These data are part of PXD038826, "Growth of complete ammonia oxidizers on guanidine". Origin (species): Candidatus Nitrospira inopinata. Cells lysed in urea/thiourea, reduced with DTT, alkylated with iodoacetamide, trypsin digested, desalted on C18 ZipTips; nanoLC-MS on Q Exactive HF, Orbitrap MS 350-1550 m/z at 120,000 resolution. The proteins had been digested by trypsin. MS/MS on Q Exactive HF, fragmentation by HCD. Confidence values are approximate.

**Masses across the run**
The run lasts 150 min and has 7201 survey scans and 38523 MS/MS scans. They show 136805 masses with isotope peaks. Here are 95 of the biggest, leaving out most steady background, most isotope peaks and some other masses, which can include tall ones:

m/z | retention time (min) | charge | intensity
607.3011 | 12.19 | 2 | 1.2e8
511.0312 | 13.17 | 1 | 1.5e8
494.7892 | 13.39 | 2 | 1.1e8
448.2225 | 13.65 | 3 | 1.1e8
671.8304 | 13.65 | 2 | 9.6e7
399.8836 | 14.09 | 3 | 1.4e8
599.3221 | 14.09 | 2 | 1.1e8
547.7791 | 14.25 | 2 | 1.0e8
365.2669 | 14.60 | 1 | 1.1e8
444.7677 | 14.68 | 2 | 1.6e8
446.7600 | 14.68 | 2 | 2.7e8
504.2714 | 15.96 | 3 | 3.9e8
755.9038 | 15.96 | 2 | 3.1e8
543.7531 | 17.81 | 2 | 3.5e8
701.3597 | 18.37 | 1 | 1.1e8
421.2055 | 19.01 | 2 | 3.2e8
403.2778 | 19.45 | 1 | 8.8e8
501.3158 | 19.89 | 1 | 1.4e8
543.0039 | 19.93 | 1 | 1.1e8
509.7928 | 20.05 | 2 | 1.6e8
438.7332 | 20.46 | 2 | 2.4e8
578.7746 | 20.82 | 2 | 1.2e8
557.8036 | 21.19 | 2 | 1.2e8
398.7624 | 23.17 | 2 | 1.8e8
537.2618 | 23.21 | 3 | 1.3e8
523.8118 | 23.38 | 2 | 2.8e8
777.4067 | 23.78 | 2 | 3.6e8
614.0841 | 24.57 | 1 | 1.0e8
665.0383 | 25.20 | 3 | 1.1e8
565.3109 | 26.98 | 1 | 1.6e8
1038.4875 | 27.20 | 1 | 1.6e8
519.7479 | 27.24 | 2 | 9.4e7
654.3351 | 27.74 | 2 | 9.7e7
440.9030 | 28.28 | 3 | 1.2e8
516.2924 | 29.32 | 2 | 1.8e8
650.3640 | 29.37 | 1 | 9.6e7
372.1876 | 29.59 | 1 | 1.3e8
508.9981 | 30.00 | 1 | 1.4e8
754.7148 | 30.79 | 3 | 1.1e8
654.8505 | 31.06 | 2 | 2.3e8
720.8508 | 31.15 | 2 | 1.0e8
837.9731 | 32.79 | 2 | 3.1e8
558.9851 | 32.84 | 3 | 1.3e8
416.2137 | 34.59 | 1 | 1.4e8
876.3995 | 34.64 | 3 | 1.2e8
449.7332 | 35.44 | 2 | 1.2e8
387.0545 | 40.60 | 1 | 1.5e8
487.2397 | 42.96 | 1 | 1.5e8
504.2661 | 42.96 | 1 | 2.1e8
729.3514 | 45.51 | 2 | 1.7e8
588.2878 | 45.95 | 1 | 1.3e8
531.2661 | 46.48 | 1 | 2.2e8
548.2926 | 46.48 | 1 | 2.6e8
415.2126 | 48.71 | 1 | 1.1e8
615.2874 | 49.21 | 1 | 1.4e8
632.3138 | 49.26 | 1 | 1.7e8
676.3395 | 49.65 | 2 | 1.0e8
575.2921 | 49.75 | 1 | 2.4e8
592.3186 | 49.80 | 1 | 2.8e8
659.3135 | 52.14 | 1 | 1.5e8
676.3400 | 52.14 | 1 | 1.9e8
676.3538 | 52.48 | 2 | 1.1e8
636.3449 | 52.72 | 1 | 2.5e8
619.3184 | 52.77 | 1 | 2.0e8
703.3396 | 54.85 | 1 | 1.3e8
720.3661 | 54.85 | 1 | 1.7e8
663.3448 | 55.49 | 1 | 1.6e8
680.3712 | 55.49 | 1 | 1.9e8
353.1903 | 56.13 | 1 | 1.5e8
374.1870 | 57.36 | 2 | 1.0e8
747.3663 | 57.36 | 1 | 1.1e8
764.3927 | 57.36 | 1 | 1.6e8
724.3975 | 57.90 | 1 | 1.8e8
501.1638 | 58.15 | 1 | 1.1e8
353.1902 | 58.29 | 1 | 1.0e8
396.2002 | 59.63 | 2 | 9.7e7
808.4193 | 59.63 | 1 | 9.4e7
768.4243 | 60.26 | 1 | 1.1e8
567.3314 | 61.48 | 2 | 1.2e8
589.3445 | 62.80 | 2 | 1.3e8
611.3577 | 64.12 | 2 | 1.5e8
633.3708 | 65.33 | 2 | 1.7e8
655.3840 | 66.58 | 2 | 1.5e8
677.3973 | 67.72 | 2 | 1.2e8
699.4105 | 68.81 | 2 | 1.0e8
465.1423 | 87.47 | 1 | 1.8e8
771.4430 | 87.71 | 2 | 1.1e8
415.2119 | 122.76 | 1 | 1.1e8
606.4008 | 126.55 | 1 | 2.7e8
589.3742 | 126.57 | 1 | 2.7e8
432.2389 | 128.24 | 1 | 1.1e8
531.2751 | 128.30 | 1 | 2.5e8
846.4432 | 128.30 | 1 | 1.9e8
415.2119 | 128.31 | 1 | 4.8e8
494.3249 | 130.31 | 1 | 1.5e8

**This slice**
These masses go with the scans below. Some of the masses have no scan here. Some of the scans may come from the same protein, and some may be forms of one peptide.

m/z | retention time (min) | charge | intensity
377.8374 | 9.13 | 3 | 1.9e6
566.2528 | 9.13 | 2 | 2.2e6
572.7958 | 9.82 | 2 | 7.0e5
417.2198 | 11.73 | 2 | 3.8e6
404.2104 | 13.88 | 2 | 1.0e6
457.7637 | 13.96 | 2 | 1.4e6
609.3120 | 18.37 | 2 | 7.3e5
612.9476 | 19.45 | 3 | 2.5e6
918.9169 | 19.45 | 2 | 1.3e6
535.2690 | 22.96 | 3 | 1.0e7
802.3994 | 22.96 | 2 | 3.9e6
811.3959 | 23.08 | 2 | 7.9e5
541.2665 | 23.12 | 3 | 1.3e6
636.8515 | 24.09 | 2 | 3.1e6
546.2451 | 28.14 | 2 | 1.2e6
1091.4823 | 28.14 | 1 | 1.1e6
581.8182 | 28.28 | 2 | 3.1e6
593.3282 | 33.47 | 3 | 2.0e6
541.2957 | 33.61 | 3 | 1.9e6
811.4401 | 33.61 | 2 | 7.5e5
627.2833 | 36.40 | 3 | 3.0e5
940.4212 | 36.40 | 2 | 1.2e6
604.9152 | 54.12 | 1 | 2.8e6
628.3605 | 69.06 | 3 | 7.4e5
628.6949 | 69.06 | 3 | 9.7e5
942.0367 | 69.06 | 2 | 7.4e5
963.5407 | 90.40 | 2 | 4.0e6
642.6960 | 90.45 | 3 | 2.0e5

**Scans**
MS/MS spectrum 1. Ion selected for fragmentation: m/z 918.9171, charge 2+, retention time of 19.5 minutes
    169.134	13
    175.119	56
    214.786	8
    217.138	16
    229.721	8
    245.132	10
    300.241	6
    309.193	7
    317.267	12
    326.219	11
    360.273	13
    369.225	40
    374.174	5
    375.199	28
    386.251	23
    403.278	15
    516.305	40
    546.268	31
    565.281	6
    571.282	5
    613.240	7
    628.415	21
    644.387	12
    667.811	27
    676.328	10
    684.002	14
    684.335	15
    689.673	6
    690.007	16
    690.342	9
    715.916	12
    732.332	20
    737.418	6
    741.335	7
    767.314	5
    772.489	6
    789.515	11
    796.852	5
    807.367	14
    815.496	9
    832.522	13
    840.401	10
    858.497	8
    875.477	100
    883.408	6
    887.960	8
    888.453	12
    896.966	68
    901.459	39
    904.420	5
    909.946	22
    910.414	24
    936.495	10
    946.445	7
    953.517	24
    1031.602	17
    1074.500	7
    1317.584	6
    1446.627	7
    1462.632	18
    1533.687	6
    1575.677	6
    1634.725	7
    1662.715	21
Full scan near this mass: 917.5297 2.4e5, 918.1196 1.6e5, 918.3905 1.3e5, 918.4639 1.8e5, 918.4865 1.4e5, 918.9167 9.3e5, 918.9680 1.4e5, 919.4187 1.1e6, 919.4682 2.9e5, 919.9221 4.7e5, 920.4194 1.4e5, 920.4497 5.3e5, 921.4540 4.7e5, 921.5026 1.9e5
Peak identities: {"175.119": "y1+ +R", "375.199": "y3+ +AE", "676.328": "y6+ +TAE", "807.367": "y7+ +M", "546.268": "y9++ +QR", "667.811": "y11++ +NE", "732.332": "y12++ +E", "796.852": "y13++ +E", "245.132": "b2+ +LM", "374.174": "b3+ +E", "1462.632": "b12+", "1662.715": "b14+ +AE", "946.445": "y8-NH3+", "1074.500": "y9-NH3+", "1317.584": "y11-NH3+", "1446.627": "y12-NH3+", "1575.677": "y13-NH3+", "217.138": "a2+", "1634.725": "a14+"}
Assignment: LMEENEQRMTAEAER (99%)

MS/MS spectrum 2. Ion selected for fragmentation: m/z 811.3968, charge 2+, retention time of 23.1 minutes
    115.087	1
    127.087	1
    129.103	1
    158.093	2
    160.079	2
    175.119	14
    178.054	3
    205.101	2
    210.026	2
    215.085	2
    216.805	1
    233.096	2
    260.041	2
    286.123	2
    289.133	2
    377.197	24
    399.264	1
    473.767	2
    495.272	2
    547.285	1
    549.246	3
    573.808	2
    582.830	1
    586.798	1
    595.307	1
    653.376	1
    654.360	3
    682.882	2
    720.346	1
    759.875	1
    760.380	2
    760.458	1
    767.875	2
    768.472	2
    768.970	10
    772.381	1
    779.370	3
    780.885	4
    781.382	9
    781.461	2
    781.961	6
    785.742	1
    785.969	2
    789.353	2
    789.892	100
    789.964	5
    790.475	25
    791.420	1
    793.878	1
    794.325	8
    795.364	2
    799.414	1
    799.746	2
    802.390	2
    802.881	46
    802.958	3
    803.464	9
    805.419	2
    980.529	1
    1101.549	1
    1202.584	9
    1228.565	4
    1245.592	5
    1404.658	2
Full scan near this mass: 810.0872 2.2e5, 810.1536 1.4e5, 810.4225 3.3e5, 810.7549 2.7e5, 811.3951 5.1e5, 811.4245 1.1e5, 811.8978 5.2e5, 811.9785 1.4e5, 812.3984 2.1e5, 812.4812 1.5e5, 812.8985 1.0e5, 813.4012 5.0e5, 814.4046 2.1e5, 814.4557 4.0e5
Peak identities: {"175.119": "y1+ +R", "377.197": "y3+ +AM", "549.246": "y5+ +GD", "720.346": "y6+ +K(carb)", "495.272": "y8++ +RI", "595.307": "y10++ +AE", "233.096": "b2+ +MT", "789.353": "b7+", "1245.592": "b11+", "158.093": "y1-NH3+", "289.133": "y2-NH3+", "1101.549": "y9-NH3+", "586.798": "y10-NH3++", "215.085": "b2-H2O+", "286.123": "b3-H2O+", "1228.565": "b11-NH3+", "205.101": "a2+", "802.390": "precursor-H2O++", "802.881": "precursor-NH3++"}
Assignment: MTAEAERIK(carb)GDAMR (90%)

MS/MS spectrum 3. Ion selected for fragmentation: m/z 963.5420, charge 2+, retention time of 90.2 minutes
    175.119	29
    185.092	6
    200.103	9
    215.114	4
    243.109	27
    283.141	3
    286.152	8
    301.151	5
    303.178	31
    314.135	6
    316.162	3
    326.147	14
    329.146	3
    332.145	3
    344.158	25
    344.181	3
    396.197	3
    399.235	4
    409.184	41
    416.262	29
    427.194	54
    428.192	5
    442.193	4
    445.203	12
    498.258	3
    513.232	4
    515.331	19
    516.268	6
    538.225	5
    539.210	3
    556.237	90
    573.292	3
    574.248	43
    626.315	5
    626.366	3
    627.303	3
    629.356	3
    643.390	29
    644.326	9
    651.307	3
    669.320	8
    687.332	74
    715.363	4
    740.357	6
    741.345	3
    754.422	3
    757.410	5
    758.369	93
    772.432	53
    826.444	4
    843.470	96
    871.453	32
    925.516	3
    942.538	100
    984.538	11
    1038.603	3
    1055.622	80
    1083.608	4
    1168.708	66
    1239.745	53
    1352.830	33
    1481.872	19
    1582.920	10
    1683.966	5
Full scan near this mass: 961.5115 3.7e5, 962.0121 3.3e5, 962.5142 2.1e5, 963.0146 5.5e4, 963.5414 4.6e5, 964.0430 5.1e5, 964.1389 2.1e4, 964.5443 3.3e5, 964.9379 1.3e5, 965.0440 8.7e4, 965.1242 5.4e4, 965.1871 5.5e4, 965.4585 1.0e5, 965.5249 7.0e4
Peak identities: {"175.119": "y1+ +R", "303.178": "y2+ +Q", "416.262": "y3+ +L", "515.331": "y4+ +V", "643.390": "y5+ +Q", "772.432": "y6+ +E", "843.470": "y7+ +A", "942.538": "y8+ +V", "1055.622": "y9+ +L", "1168.708": "y10+ +L", "1239.745": "y11+ +A", "1352.830": "y12+ +L", "1481.872": "y13+ +E", "1582.920": "y14+ +T", "1683.966": "y15+ +T", "243.109": "b2+ +(carb)-AQ", "344.158": "b3+ +T", "445.203": "b4+ +T", "574.248": "b5+ +E", "687.332": "b6+ +L", "758.369": "b7+ +A", "871.453": "b8+ +L", "984.538": "b9+ +L", "1083.608": "b10+ +V", "286.152": "y2-NH3+", "399.235": "y3-NH3+", "626.366": "y5-NH3+", "754.422": "y6-H2O+", "826.444": "y7-NH3+", "925.516": "y8-NH3+", "1038.603": "y9-NH3+", "326.147": "b3-H2O+", "427.194": "b4-H2O+", "556.237": "b5-H2O+", "669.320": "b6-H2O+", "740.357": "b7-H2O+", "741.345": "b7-NH3+", "215.114": "a2+", "316.162": "a3+", "314.135": "internal-TTE-H2O", "329.146": "internal-AEQ", "332.145": "internal-TTE", "344.181": "internal-TEL"}
Assignment: (carb)-AQTTELALLVAEQVLQR (90%)

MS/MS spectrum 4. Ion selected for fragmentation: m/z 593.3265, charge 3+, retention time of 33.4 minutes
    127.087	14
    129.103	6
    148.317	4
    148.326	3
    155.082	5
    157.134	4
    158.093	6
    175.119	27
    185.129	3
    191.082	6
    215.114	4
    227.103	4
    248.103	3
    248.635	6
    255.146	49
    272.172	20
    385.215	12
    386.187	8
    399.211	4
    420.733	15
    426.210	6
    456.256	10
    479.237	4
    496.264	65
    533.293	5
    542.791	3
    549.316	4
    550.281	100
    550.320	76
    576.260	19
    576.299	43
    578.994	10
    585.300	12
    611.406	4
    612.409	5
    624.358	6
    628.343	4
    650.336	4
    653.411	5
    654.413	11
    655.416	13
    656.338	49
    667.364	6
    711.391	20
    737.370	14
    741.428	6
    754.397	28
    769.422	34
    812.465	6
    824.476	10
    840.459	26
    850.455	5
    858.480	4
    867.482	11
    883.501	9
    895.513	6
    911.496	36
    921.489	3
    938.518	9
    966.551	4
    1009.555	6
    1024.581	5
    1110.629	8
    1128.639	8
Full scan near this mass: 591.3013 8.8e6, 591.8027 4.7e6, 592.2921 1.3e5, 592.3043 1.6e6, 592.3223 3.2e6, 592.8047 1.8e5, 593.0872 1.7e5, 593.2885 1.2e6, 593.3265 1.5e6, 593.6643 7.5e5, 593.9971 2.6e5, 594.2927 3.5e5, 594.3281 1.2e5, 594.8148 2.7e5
Peak identities: {"175.119": "y1+ +R", "399.211": "y3+ +SH", "496.264": "y4+ +P", "248.635": "y4++", "667.364": "y5+ +K(carb)", "754.397": "y6+ +S", "867.482": "y7+ +L", "938.518": "y8+ +A", "1009.555": "y9+ +A", "456.256": "b4+", "585.300": "b5+ +E", "656.338": "b6+ +A", "769.422": "b7+ +L", "385.215": "b7++", "840.459": "b8+ +A", "420.733": "b8++", "911.496": "b9+ +A", "1024.581": "b10+ +L", "158.093": "y1-NH3+", "479.237": "y4-NH3+", "650.336": "y5-NH3+", "737.370": "y6-NH3+", "850.455": "y7-NH3+", "921.489": "y8-NH3+", "127.087": "b2-NH3++", "628.343": "a6+", "741.428": "a7+", "812.465": "a8+", "883.501": "a9+", "157.134": "internal-LA-CO", "185.129": "internal-LA"}
Assignment: RLADEALAALSK(carb)PSHR (90%)

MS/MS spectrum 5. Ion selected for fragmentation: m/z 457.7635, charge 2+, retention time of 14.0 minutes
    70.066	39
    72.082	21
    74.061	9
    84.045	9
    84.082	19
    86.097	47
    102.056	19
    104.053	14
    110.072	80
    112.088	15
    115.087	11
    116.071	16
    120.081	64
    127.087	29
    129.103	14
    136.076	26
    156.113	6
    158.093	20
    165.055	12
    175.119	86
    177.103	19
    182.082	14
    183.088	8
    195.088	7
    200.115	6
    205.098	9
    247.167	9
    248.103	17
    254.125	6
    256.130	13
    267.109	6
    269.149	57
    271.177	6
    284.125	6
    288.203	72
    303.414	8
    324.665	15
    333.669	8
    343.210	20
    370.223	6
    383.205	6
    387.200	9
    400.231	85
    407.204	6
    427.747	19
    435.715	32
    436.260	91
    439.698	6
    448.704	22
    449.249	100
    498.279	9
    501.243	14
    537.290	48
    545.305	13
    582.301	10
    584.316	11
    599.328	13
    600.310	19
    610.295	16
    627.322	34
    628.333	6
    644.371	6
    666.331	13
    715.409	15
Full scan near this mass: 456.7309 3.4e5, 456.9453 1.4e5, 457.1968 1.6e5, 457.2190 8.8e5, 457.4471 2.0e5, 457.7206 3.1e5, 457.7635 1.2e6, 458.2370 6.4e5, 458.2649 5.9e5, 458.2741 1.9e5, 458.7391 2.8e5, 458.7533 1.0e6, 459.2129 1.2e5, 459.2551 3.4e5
Peak identities: {"175.119": "y1+ +R", "288.203": "y2+ +I", "545.305": "y4+ +QE", "644.371": "y5+ +V", "715.409": "y6+ +A", "200.115": "b1+ +(carb)-R", "370.223": "b3+ +AV", "498.279": "b4+ +Q", "627.322": "b5+ +E", "158.093": "y1-NH3+", "271.177": "y2-NH3+", "254.125": "b2-NH3+", "610.295": "b5-NH3+", "599.328": "a5+", "449.249": "precursor-NH3++", "72.082": "immonium V", "84.045": "immonium E-H2O", "86.097": "immonium L/I", "102.056": "immonium E", "112.088": "immonium R-NH3"}
Assignment: (carb)-RAVQEIR (85%)

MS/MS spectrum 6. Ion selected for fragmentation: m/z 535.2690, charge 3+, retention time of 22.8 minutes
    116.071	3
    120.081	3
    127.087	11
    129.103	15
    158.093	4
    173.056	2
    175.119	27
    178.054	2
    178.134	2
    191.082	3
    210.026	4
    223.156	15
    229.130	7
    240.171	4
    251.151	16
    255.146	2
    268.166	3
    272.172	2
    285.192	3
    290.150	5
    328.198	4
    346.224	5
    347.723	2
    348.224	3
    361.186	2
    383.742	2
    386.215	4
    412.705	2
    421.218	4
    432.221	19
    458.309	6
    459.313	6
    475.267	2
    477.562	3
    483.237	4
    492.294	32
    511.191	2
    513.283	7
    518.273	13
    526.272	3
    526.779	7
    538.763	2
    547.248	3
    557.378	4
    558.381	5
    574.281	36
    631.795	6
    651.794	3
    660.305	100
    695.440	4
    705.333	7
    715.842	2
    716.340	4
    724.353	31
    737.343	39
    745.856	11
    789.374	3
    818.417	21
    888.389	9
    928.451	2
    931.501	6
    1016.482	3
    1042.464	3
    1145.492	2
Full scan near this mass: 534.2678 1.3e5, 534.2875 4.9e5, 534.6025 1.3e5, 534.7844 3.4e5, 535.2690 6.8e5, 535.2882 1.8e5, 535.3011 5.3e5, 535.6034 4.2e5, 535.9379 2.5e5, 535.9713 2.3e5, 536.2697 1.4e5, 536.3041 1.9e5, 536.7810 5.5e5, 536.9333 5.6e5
Peak identities: {"175.119": "y1+ +R", "432.221": "y3+ +QE", "547.248": "y4+ +D", "789.374": "y6+ +EI", "538.763": "y8++ +MR", "574.281": "y9++ +A", "631.795": "y10++ +D", "660.305": "y11++ +G", "745.856": "y12++ +K(carb)", "285.192": "b2+ +IK(carb)", "158.093": "y1-NH3+", "928.451": "y7-NH3+", "651.794": "y11-NH3++", "737.343": "y12-NH3++", "268.166": "b2-NH3+", "173.056": "internal-GD", "229.130": "internal-K(carb)G"}
Assignment: IK(carb)GDAMREIDQER (65%); else (carb)-IKGDAMREIDQER (20%)
Same sequence; the site is what is uncertain.

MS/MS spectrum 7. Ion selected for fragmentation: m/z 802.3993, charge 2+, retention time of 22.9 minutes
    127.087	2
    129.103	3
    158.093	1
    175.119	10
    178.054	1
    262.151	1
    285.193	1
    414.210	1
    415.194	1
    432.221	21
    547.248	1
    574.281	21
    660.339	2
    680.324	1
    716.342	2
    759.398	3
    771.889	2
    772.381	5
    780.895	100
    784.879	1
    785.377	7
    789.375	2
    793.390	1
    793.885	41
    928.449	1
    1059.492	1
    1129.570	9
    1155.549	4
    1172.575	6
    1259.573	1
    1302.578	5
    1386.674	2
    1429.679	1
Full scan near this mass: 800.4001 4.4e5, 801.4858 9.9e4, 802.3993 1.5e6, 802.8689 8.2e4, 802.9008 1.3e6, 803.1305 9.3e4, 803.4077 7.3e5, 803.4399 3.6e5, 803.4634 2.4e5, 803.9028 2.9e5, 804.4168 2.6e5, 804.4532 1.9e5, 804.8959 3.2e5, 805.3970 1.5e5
Peak identities: {"175.119": "y1+ +R", "432.221": "y3+ +QE", "547.248": "y4+ +D", "660.339": "y5+ +I", "789.375": "y6+ +E", "574.281": "y9++ +AMR", "285.193": "b2+ +IK(carb)", "1172.575": "b10+", "1429.679": "b12+ +QE", "158.093": "y1-NH3+", "414.210": "y3-H2O+", "415.194": "y3-NH3+", "928.449": "y7-NH3+", "1059.492": "y8-NH3+", "1302.578": "y11-NH3+", "1155.549": "b10-NH3+", "793.390": "precursor-H2O++", "793.885": "precursor-NH3++"}
Assignment: IK(carb)GDAMREIDQER (45%); else (carb)-IKGDAMREIDQER (40%)
Same sequence; the site is what is uncertain.

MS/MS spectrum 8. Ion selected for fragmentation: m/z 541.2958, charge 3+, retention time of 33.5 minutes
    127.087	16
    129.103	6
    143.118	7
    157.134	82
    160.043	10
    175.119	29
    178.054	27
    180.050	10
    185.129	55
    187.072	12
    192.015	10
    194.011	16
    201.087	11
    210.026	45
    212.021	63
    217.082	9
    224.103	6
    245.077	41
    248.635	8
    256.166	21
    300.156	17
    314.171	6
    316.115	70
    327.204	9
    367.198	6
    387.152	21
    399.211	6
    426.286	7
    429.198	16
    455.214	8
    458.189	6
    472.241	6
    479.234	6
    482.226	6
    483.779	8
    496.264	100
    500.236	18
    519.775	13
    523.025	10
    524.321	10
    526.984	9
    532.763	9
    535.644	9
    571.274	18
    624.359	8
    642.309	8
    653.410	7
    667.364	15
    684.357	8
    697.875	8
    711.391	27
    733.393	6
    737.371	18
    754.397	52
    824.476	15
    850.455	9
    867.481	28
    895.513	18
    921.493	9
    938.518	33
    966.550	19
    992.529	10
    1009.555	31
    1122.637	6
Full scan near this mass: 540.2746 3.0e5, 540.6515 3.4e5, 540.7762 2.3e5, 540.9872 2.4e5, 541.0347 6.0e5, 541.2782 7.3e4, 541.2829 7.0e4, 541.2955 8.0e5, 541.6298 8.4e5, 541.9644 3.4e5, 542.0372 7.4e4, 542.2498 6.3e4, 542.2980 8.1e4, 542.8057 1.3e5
Relative to scan 4, the neutral mass is about 156.09 Da lighter. Recurring here: scan 4's y3+, y4+, y4++, y5+, y6+, y7+, y8+ and y9+. Moved by the same mass: scan 4's b4+ to 300.156 (b3+ here), b5+ to 429.198 (b4+ here), b6+ to 500.236 (b5+ here), b8+ to 684.357 (b7+ here).
Peak identities: {"175.119": "y1+ +R", "399.211": "y3+ +SH", "496.264": "y4+ +P", "248.635": "y4++", "667.364": "y5+ +K(carb)", "754.397": "y6+ +S", "867.481": "y7+ +L", "938.518": "y8+ +A", "1009.555": "y9+ +A", "1122.637": "y10+ +L", "185.129": "b2+ +LA", "300.156": "b3+ +D", "429.198": "b4+ +E", "500.236": "b5+ +A", "684.357": "b7+ +LA", "479.234": "y4-NH3+", "921.493": "y8-NH3+", "992.529": "y9-NH3+", "482.226": "b5-H2O+", "157.134": "a2+", "472.241": "a5+", "187.072": "internal-AD", "201.087": "internal-EA", "217.082": "internal-DE-CO", "245.077": "internal-DE", "256.166": "internal-ALA", "314.171": "internal-EAL", "316.115": "internal-ADE", "327.204": "internal-ALAA", "387.152": "internal-ADEA"}
Assignment: LADEALAALSK(carb)PSHR (90%)

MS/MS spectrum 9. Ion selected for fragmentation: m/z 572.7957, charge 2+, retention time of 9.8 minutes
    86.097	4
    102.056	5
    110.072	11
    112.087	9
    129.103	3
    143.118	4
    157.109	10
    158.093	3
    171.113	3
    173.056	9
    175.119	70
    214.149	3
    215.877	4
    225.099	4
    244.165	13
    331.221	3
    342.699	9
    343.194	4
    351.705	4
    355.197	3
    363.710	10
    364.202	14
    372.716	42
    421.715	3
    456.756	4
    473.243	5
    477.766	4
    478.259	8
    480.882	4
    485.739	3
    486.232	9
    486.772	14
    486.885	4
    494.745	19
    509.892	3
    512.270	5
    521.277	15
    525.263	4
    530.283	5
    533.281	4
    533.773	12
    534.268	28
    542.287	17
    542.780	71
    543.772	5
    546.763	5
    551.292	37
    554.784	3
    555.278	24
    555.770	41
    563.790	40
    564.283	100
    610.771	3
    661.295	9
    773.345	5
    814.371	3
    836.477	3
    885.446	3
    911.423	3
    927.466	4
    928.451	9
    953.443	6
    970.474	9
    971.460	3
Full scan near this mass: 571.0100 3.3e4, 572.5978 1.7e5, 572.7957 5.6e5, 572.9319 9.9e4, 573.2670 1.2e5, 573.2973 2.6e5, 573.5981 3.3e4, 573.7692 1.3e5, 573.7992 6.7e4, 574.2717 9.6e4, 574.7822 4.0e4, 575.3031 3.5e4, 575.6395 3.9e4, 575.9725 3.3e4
Peak identities: {"175.119": "y1+ +R", "331.221": "y2+ +R", "372.716": "y5++ +QER", "486.772": "y7++ +ID", "173.056": "b1+ +(carb)-E", "814.371": "b6+", "970.474": "b7+ +R", "485.739": "b7++", "157.109": "y1-H2O+", "158.093": "y1-NH3+", "363.710": "y5-H2O++", "364.202": "y5-NH3++", "421.715": "y6-NH3++", "477.766": "y7-H2O++", "478.259": "y7-NH3++", "953.443": "b7-NH3+", "563.790": "precursor-H2O++", "564.283": "precursor-NH3++", "86.097": "immonium L/I", "102.056": "immonium E", "112.087": "immonium R-NH3"}
Assignment: (carb)-EIDQERRR (45%)

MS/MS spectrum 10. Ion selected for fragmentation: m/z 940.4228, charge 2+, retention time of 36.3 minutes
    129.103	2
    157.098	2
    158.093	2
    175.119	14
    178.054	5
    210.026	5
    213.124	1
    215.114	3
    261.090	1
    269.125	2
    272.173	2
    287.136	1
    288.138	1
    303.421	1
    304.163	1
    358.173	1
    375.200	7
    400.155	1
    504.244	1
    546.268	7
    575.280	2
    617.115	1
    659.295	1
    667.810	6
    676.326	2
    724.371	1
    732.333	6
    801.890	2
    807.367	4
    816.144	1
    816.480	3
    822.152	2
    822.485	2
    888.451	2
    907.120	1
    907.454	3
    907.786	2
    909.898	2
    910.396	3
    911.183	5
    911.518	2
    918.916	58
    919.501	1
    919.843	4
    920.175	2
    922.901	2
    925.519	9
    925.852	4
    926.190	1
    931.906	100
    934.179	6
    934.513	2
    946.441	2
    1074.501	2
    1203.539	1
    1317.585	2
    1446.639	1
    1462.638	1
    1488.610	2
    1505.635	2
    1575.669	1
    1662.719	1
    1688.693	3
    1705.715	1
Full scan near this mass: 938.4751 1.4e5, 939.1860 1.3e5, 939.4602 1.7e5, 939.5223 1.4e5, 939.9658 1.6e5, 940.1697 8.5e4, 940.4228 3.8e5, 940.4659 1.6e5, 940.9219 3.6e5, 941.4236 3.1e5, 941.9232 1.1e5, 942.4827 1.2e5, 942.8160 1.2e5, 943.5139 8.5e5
Compared with scan 1, this peptide measures about 43.01 Da heavier. Shared peaks include scan 1's y1+, y3+, y6+, y7+, y9++, y11++ and y12++. Shifted by that mass: that scan's b2+ to 288.138, b12+ to 1505.635, b14+ to 1705.715.
Peak identities: {"175.119": "y1+ +R", "304.163": "y2+ +E", "375.200": "y3+ +A", "504.244": "y4+ +E", "575.280": "y5+ +A", "676.326": "y6+ +T", "807.367": "y7+ +M", "546.268": "y9++ +QR", "667.810": "y11++ +NE", "732.333": "y12++ +E", "157.098": "b1+ +(carb)-L", "288.138": "b2+ +M", "1505.635": "b12+", "1705.715": "b14+ +AE", "158.093": "y1-NH3+", "287.136": "y2-NH3+", "358.173": "y3-NH3+", "659.295": "y6-NH3+", "946.441": "y8-NH3+", "1074.501": "y9-NH3+", "1203.539": "y10-NH3+", "1317.585": "y11-NH3+", "1446.639": "y12-NH3+", "1575.669": "y13-NH3+", "1488.610": "b12-NH3+", "1688.693": "b14-NH3+", "129.103": "a1+", "931.906": "precursor-NH3++", "261.090": "internal-ME"}
Assignment: (carb)-LMEENEQRMTAEAER (90%)

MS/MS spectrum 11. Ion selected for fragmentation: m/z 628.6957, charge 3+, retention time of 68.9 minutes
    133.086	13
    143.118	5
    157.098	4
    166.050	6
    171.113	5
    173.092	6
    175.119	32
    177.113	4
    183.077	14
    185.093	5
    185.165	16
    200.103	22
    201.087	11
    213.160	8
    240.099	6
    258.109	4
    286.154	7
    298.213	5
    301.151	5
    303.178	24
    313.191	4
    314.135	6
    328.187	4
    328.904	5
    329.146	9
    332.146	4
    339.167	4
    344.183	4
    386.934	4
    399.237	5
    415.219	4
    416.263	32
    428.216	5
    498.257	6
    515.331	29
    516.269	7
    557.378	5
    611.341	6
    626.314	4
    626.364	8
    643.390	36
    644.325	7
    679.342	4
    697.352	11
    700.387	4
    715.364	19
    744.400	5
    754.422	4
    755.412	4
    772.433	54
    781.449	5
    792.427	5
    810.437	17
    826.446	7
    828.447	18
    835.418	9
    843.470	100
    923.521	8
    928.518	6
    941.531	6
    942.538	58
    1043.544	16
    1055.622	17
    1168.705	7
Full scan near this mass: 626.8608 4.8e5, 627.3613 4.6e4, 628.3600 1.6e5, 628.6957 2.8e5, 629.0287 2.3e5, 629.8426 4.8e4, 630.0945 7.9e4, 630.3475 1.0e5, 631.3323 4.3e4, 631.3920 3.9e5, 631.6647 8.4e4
Peak identities: {"175.119": "y1+ +R", "303.178": "y2+ +Q", "416.263": "y3+ +L", "515.331": "y4+ +V", "643.390": "y5+ +Q", "772.433": "y6+ +E", "843.470": "y7+ +A", "942.538": "y8+ +V", "1055.622": "y9+ +L", "1168.705": "y10+ +L", "200.103": "b2+ +AQ", "301.151": "b3+ +T", "644.325": "b6+ +TEL", "715.364": "b7+ +A", "828.447": "b8+ +L", "941.531": "b9+ +L", "286.154": "y2-NH3+", "399.237": "y3-NH3+", "626.364": "y5-NH3+", "754.422": "y6-H2O+", "755.412": "y6-NH3+", "826.446": "y7-NH3+", "183.077": "b2-NH3+", "626.314": "b6-H2O+", "697.352": "b7-H2O+", "810.437": "b8-H2O+", "923.521": "b9-H2O+", "143.118": "internal-VA-CO", "171.113": "internal-VA", "173.092": "internal-AE-CO", "185.165": "internal-LV-CO", "201.087": "internal-AE", "213.160": "internal-LV", "240.099": "internal-EQ-H2O", "258.109": "internal-EQ", "298.213": "internal-LAL", "314.135": "internal-TTE-H2O", "329.146": "internal-AEQ", "332.146": "internal-TTE", "344.183": "internal-TEL", "415.219": "internal-TELA", "428.216": "internal-VAEQ"}
Assignment: AQTTELALLVAEQVLQR with an M+1 precursor (99%)

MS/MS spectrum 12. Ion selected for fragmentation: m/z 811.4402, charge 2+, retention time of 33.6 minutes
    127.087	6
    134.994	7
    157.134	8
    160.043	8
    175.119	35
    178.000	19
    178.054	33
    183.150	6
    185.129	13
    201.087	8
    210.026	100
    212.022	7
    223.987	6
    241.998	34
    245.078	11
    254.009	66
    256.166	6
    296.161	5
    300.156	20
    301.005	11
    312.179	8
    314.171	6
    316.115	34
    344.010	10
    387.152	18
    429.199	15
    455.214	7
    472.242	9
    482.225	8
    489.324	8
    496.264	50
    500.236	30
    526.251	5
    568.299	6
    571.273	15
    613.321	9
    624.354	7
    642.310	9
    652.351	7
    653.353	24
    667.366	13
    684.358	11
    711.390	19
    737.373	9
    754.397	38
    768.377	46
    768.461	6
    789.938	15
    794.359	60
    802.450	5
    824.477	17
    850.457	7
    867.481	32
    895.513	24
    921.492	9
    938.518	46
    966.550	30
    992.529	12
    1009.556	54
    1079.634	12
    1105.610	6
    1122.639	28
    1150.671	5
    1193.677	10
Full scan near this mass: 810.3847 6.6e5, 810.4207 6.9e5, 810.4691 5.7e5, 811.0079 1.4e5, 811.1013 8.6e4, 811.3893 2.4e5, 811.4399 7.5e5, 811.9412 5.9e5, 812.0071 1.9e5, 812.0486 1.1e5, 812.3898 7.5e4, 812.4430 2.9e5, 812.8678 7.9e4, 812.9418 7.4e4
Same neutral mass as scan 8, at another charge and at about the same time. Shared peaks include scan 8's y1+, y4+, y5+, y6+, y7+, y8+, y9+ and y10+.
Peak identities: {"175.119": "y1+ +R", "312.179": "y2+ +H", "496.264": "y4+ +PS", "667.366": "y5+ +K(carb)", "754.397": "y6+ +S", "867.481": "y7+ +L", "938.518": "y8+ +A", "1009.556": "y9+ +A", "1122.639": "y10+ +L", "1193.677": "y11+ +A", "185.129": "b2+ +LA", "300.156": "b3+ +D", "429.199": "b4+ +E", "500.236": "b5+ +A", "613.321": "b6+ +L", "684.358": "b7+ +A", "921.492": "y8-NH3+", "992.529": "y9-NH3+", "1105.610": "y10-NH3+", "653.353": "y12-NH3++", "482.225": "b5-H2O+", "157.134": "a2+", "472.242": "a5+", "201.087": "internal-EA", "245.078": "internal-DE", "256.166": "internal-ALA", "296.161": "internal-EAL-H2O", "314.171": "internal-EAL", "316.115": "internal-ADE", "387.152": "internal-ADEA"}
Assignment: LADEALAALSK(carb)PSHR (90%)

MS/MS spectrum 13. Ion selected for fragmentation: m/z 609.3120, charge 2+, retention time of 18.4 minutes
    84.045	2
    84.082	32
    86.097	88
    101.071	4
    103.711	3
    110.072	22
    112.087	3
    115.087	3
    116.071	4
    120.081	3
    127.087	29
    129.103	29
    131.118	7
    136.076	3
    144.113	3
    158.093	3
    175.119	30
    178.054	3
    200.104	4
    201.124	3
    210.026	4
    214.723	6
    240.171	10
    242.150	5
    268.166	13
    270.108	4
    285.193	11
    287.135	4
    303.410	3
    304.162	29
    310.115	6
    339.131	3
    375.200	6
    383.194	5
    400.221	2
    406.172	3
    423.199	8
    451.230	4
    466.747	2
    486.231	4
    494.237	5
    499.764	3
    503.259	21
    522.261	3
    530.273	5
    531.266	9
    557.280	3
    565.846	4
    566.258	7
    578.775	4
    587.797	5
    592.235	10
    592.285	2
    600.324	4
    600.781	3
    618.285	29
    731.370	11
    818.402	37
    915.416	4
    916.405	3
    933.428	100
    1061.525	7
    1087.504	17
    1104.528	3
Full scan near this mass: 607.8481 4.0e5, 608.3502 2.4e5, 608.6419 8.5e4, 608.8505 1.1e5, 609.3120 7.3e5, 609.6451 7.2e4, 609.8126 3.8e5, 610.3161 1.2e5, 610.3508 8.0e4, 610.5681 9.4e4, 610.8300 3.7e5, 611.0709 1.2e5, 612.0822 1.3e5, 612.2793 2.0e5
Peak identities: {"175.119": "y1+ +R", "304.162": "y2+ +E", "375.200": "y3+ +A", "503.259": "y4+ +Q", "618.285": "y5+ +D", "731.370": "y6+ +L", "818.402": "y7+ +S", "933.428": "y8+ +D", "1061.525": "y9+ +K", "531.266": "y9++", "285.193": "b2+ +(carb)-IK", "400.221": "b3+ +D", "158.093": "y1-NH3+", "287.135": "y2-NH3+", "486.231": "y4-NH3+", "915.416": "y8-H2O+", "916.405": "y8-NH3+", "268.166": "b2-NH3+", "383.194": "b3-NH3+", "129.103": "a1+", "200.104": "internal-QA", "201.124": "internal-SL", "84.045": "immonium E-H2O", "84.082": "immonium K-NH3", "86.097": "immonium L/I", "101.071": "immonium Q", "112.087": "immonium R-NH3"}
Assignment: (carb)-IKDSLDQAER (60%); else IK(carb)DSLDQAER (25%)
Same sequence; the site is what is uncertain.

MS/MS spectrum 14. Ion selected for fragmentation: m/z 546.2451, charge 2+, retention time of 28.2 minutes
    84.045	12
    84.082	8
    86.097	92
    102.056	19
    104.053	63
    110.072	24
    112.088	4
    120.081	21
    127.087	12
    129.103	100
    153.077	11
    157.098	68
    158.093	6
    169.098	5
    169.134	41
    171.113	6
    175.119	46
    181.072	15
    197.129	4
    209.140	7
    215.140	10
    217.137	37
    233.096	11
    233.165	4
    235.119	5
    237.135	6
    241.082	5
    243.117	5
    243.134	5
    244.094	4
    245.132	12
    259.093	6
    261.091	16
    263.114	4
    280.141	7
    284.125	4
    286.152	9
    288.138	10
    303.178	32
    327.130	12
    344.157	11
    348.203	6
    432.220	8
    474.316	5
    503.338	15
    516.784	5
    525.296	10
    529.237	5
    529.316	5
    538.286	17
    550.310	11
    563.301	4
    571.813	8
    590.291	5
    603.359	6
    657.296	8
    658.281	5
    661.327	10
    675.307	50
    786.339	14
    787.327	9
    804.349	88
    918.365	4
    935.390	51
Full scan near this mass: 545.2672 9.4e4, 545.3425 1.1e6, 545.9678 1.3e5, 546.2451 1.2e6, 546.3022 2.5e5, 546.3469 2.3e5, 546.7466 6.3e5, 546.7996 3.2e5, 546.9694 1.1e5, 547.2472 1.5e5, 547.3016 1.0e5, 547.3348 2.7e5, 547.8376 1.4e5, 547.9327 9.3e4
Relative to scan 10, the neutral mass is about 788.36 Da lighter. Recurring here: that scan's b1+, b2+ and y1+.
Peak identities: {"175.119": "y1+ +R", "303.178": "y2+ +Q", "432.220": "y3+ +E", "675.307": "y5+ +EN", "804.349": "y6+ +E", "935.390": "y7+ +M", "157.098": "b1+ +(carb)-L", "288.138": "b2+ +M", "158.093": "y1-NH3+", "286.152": "y2-NH3+", "529.237": "y4-NH3+", "657.296": "y5-H2O+", "658.281": "y5-NH3+", "786.339": "y6-H2O+", "787.327": "y6-NH3+", "918.365": "y7-NH3+", "129.103": "a1+", "233.096": "internal-ME-CO", "241.082": "internal-EE-H2O", "244.094": "internal-EN", "259.093": "internal-EE", "261.091": "internal-ME", "84.045": "immonium E-H2O", "86.097": "immonium L/I", "102.056": "immonium E", "104.053": "immonium M", "112.088": "immonium R-NH3"}
Assignment: (carb)-LMEENEQR (90%)

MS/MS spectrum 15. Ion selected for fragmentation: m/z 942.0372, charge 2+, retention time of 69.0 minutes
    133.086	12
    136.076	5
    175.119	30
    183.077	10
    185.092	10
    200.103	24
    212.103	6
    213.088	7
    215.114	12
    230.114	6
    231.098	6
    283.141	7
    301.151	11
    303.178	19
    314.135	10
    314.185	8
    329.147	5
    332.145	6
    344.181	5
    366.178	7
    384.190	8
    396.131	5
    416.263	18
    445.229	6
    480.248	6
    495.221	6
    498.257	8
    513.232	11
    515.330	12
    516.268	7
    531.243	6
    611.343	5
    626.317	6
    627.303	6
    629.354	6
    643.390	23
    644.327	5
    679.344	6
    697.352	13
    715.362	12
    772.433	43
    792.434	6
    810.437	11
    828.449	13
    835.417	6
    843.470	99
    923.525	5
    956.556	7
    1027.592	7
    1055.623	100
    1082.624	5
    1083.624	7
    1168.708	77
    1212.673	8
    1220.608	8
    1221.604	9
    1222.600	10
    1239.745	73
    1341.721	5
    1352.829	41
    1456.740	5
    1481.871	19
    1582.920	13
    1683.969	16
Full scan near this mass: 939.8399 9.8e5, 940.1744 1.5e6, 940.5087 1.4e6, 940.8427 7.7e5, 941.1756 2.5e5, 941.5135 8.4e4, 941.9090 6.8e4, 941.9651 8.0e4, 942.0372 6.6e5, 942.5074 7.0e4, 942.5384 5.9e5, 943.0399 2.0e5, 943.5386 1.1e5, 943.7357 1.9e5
Relative to scan 3, this peptide measures about 43.01 Da lighter. Shared peaks include scan 3's y7+, y9+, y10+, y11+, y12+, y13+, y14+ and y15+. Shifted by that mass: scan 3's b2+ to 200.103, b3+ to 301.151, b5+ to 531.243, b6+ to 644.327, b7+ to 715.362.
Peak identities: {"175.119": "y1+ +R", "303.178": "y2+ +Q", "416.263": "y3+ +L", "515.330": "y4+ +V", "643.390": "y5+ +Q", "772.433": "y6+ +E", "843.470": "y7+ +A", "1055.623": "y9+ +LV", "1168.708": "y10+ +L", "1239.745": "y11+ +A", "1352.829": "y12+ +L", "1481.871": "y13+ +E", "1582.920": "y14+ +T", "1683.969": "y15+ +T", "200.103": "b2+ +AQ", "301.151": "b3+ +T", "531.243": "b5+ +TE", "644.327": "b6+ +L", "715.362": "b7+ +A", "828.449": "b8+ +L", "183.077": "b2-NH3+", "283.141": "b3-H2O+", "384.190": "b4-H2O+", "513.232": "b5-H2O+", "626.317": "b6-H2O+", "627.303": "b6-NH3+", "697.352": "b7-H2O+", "810.437": "b8-H2O+", "923.525": "b9-H2O+", "212.103": "internal-QT-H2O", "213.088": "internal-TE-H2O", "230.114": "internal-QT", "231.098": "internal-TE", "314.135": "internal-TTE-H2O", "329.147": "internal-AEQ", "332.145": "internal-TTE", "344.181": "internal-TEL", "445.229": "internal-TTEL"}
Assignment: AQTTELALLVAEQVLQR (99%)

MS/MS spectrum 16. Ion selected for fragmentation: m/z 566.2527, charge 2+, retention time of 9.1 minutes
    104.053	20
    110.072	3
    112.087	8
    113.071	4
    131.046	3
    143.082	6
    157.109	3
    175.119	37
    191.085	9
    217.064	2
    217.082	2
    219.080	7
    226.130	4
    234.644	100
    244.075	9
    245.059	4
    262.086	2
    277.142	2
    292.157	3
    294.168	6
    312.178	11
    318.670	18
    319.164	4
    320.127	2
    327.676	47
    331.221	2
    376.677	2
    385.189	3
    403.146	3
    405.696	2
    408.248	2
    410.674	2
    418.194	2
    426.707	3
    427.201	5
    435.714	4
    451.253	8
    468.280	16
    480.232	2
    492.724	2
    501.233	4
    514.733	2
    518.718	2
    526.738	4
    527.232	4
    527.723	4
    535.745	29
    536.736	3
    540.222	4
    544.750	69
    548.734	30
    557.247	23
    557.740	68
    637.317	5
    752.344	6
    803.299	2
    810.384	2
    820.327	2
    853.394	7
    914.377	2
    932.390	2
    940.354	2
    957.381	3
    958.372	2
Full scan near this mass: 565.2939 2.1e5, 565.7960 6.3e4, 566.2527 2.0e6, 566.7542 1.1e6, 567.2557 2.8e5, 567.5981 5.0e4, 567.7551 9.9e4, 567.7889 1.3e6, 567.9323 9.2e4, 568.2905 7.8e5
Peak identities: {"175.119": "y1+ +R", "331.221": "y2+ +R", "468.280": "y3+ +H", "292.157": "y4++ +D", "327.676": "y5++ +A", "385.189": "y6++ +D", "435.714": "y7++ +T", "501.233": "y8++ +M", "131.046": "b1+ +(carb)-S", "262.086": "b2+ +M", "957.381": "b8+", "157.109": "y1-H2O+", "451.253": "y3-NH3+", "637.317": "y5-NH3+", "318.670": "y5-H2O++", "319.164": "y5-NH3++", "752.344": "y6-NH3+", "376.677": "y6-NH3++", "853.394": "y7-NH3+", "426.707": "y7-H2O++", "427.201": "y7-NH3++", "492.724": "y8-NH3++", "244.075": "b2-H2O+", "940.354": "b8-NH3+", "557.247": "precursor-H2O++", "557.740": "precursor-NH3++", "217.082": "internal-TD", "294.168": "internal-HR", "403.146": "internal-TDAD", "480.232": "internal-ADHR", "104.053": "immonium M", "110.072": "immonium H", "112.087": "immonium R-NH3"}
Assignment: (carb)-SMTDADHRR (90%)

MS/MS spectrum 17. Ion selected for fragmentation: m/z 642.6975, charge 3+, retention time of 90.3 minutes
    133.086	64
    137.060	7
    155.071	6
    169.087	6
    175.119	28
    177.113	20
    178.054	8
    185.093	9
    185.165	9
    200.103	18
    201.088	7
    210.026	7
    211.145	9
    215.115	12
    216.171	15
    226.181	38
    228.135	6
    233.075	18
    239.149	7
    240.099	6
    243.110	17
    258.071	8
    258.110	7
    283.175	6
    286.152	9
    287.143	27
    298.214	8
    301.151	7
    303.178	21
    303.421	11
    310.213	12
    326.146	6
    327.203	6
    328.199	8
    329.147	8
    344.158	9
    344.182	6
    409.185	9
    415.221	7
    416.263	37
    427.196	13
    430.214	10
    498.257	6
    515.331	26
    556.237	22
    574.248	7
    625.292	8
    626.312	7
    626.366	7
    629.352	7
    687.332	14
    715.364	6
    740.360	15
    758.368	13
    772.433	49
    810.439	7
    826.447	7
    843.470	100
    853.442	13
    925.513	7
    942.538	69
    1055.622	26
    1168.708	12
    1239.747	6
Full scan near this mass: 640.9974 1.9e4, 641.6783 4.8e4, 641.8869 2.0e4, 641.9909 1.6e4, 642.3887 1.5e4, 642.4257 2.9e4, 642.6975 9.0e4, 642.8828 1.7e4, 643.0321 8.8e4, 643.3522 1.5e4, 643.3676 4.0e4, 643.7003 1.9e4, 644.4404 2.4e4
Same neutral mass as scan 3, at another charge and at about the same time. Shared peaks include scan 3's y3+, y4+, y6+, y7+, y8+, y9+, y10+ and y11+.
Peak identities: {"175.119": "y1+ +R", "303.178": "y2+ +Q", "416.263": "y3+ +L", "515.331": "y4+ +V", "772.433": "y6+ +EQ", "843.470": "y7+ +A", "942.538": "y8+ +V", "1055.622": "y9+ +L", "1168.708": "y10+ +L", "1239.747": "y11+ +A", "243.110": "b2+ +(carb)-AQ", "344.158": "b3+ +T", "574.248": "b5+ +TE", "687.332": "b6+ +L", "758.368": "b7+ +A", "286.152": "y2-NH3+", "626.366": "y5-NH3+", "826.447": "y7-NH3+", "925.513": "y8-NH3+", "326.146": "b3-H2O+", "427.196": "b4-H2O+", "556.237": "b5-H2O+", "740.360": "b7-H2O+", "853.442": "b8-H2O+", "215.115": "a2+", "201.088": "internal-AE", "228.135": "internal-QV", "240.099": "internal-EQ-H2O", "258.110": "internal-EQ", "298.214": "internal-LAL", "329.147": "internal-AEQ", "344.182": "internal-TEL", "415.221": "internal-TELA"}
Assignment: (carb)-AQTTELALLVAEQVLQR (60%)

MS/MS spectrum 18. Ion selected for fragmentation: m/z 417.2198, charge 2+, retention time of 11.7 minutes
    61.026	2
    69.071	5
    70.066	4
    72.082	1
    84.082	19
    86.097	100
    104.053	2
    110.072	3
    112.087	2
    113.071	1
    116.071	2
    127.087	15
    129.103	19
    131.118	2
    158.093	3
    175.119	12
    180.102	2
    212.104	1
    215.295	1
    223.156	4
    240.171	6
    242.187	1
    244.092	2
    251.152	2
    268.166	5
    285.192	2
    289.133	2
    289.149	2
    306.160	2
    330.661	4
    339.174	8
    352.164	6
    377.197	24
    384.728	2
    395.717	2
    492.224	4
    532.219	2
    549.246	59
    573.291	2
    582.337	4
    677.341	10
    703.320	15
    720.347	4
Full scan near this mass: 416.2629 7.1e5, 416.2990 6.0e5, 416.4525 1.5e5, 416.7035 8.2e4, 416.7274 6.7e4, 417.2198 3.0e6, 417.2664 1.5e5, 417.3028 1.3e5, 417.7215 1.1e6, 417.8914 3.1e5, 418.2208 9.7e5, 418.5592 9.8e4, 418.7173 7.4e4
Against scan 2, this peptide measures about 788.35 Da lighter. Shared peaks include that scan's y1+, y3+ and y5+.
Peak identities: {"175.119": "y1+ +R", "306.160": "y2+ +M", "377.197": "y3+ +A", "492.224": "y4+ +D", "549.246": "y5+ +G", "677.341": "y6+ +K", "339.174": "y6++", "285.192": "b2+ +(carb)-IK", "158.093": "y1-NH3+", "289.133": "y2-NH3+", "532.219": "y5-NH3+", "330.661": "y6-NH3++", "268.166": "b2-NH3+", "129.103": "a1+", "244.092": "internal-GDA", "84.082": "immonium K-NH3", "86.097": "immonium L/I", "104.053": "immonium M", "112.087": "immonium R-NH3"}
Assignment: (carb)-IKGDAMR (60%); else IK(carb)GDAMR (25%)
Same sequence; the site is what is uncertain.

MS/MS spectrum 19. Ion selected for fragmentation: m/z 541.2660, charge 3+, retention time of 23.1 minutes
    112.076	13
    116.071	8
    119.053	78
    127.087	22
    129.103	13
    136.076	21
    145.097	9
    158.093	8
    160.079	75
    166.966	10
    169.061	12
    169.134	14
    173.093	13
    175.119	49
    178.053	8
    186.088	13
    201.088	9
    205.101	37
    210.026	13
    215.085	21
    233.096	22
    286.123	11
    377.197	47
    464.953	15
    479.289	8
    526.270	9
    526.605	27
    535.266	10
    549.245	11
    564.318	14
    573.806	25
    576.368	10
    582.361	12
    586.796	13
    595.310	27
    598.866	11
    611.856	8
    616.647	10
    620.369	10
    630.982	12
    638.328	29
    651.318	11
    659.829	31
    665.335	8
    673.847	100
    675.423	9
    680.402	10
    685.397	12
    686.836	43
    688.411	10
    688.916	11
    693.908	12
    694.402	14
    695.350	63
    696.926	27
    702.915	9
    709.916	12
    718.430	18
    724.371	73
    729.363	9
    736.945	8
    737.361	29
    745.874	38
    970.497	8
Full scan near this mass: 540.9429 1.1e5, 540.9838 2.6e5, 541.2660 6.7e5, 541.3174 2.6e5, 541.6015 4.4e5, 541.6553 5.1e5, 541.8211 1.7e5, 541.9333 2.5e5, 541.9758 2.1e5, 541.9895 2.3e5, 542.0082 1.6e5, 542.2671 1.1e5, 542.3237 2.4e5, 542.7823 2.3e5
The same neutral mass as scan 2, at another charge and at about the same time. The peaks in common include scan 2's b2+, y1+, y3+, y5+ and y10++.
Peak identities: {"175.119": "y1+ +R", "377.197": "y3+ +AM", "549.245": "y5+ +GD", "595.310": "y10++", "659.829": "y11++ +E", "695.350": "y12++ +A", "745.874": "y13++ +T", "233.096": "b2+ +MT", "158.093": "y1-NH3+", "586.796": "y10-NH3++", "651.318": "y11-NH3++", "686.836": "y12-NH3++", "737.361": "y13-NH3++", "215.085": "b2-H2O+", "286.123": "b3-H2O+", "205.101": "a2+", "535.266": "precursor-H2O+++"}
Assignment: MTAEAERIK(carb)GDAMR (80%)

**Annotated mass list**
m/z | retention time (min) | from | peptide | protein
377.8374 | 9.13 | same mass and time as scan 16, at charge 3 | (carb)-SMTDADHRR | atpF
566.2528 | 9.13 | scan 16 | (carb)-SMTDADHRR | atpF
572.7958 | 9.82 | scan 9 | (carb)-EIDQERRR (only a guess) | atpF, if the peptide is right
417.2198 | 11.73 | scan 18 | (carb)-IKGDAMR (site uncertain) | atpF
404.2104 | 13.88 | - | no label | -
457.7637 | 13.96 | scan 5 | (carb)-RAVQEIR | atpF
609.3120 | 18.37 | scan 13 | (carb)-IKDSLDQAER (site uncertain) | atpF
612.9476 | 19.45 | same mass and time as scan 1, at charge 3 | LMEENEQRMTAEAER | atpF
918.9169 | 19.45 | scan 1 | LMEENEQRMTAEAER | atpF
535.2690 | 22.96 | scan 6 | IK(carb)GDAMREIDQER (site uncertain) | atpF
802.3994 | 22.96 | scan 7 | IK(carb)GDAMREIDQER (site uncertain) | atpF
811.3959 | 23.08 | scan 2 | MTAEAERIK(carb)GDAMR | atpF
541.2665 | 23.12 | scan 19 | MTAEAERIK(carb)GDAMR (uncertain) | atpF, if the peptide is right
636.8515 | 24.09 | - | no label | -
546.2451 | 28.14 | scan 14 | (carb)-LMEENEQR | atpF
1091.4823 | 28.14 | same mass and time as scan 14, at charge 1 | (carb)-LMEENEQR | atpF
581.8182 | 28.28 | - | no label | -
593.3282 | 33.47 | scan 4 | RLADEALAALSK(carb)PSHR | atpF
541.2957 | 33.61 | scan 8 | LADEALAALSK(carb)PSHR | atpF
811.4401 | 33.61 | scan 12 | LADEALAALSK(carb)PSHR | atpF
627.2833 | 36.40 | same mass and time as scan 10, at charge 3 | (carb)-LMEENEQRMTAEAER | atpF
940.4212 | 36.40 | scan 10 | (carb)-LMEENEQRMTAEAER | atpF
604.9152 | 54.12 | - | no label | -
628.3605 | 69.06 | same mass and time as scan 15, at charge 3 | AQTTELALLVAEQVLQR | atpF
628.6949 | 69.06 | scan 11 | AQTTELALLVAEQVLQR with an M+1 precursor | atpF
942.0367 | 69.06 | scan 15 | AQTTELALLVAEQVLQR | atpF
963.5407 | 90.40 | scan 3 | (carb)-AQTTELALLVAEQVLQR | atpF
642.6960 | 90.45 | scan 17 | (carb)-AQTTELALLVAEQVLQR (uncertain) | atpF, if the peptide is right

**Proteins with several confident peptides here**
- Scans 1, 2, 3, 4, 5, 6, 7, 8, 10, 11, 12, 13, 14, 15, 16 and 18: 11 peptides of ATP synthase subunit b (atpF, A0A0S4KST1, Candidatus Nitrospira). These scans cover residues 46-55, 92-119 and 121-168 of its 168 residues. Scans 9, 17 and 19 may belong here too.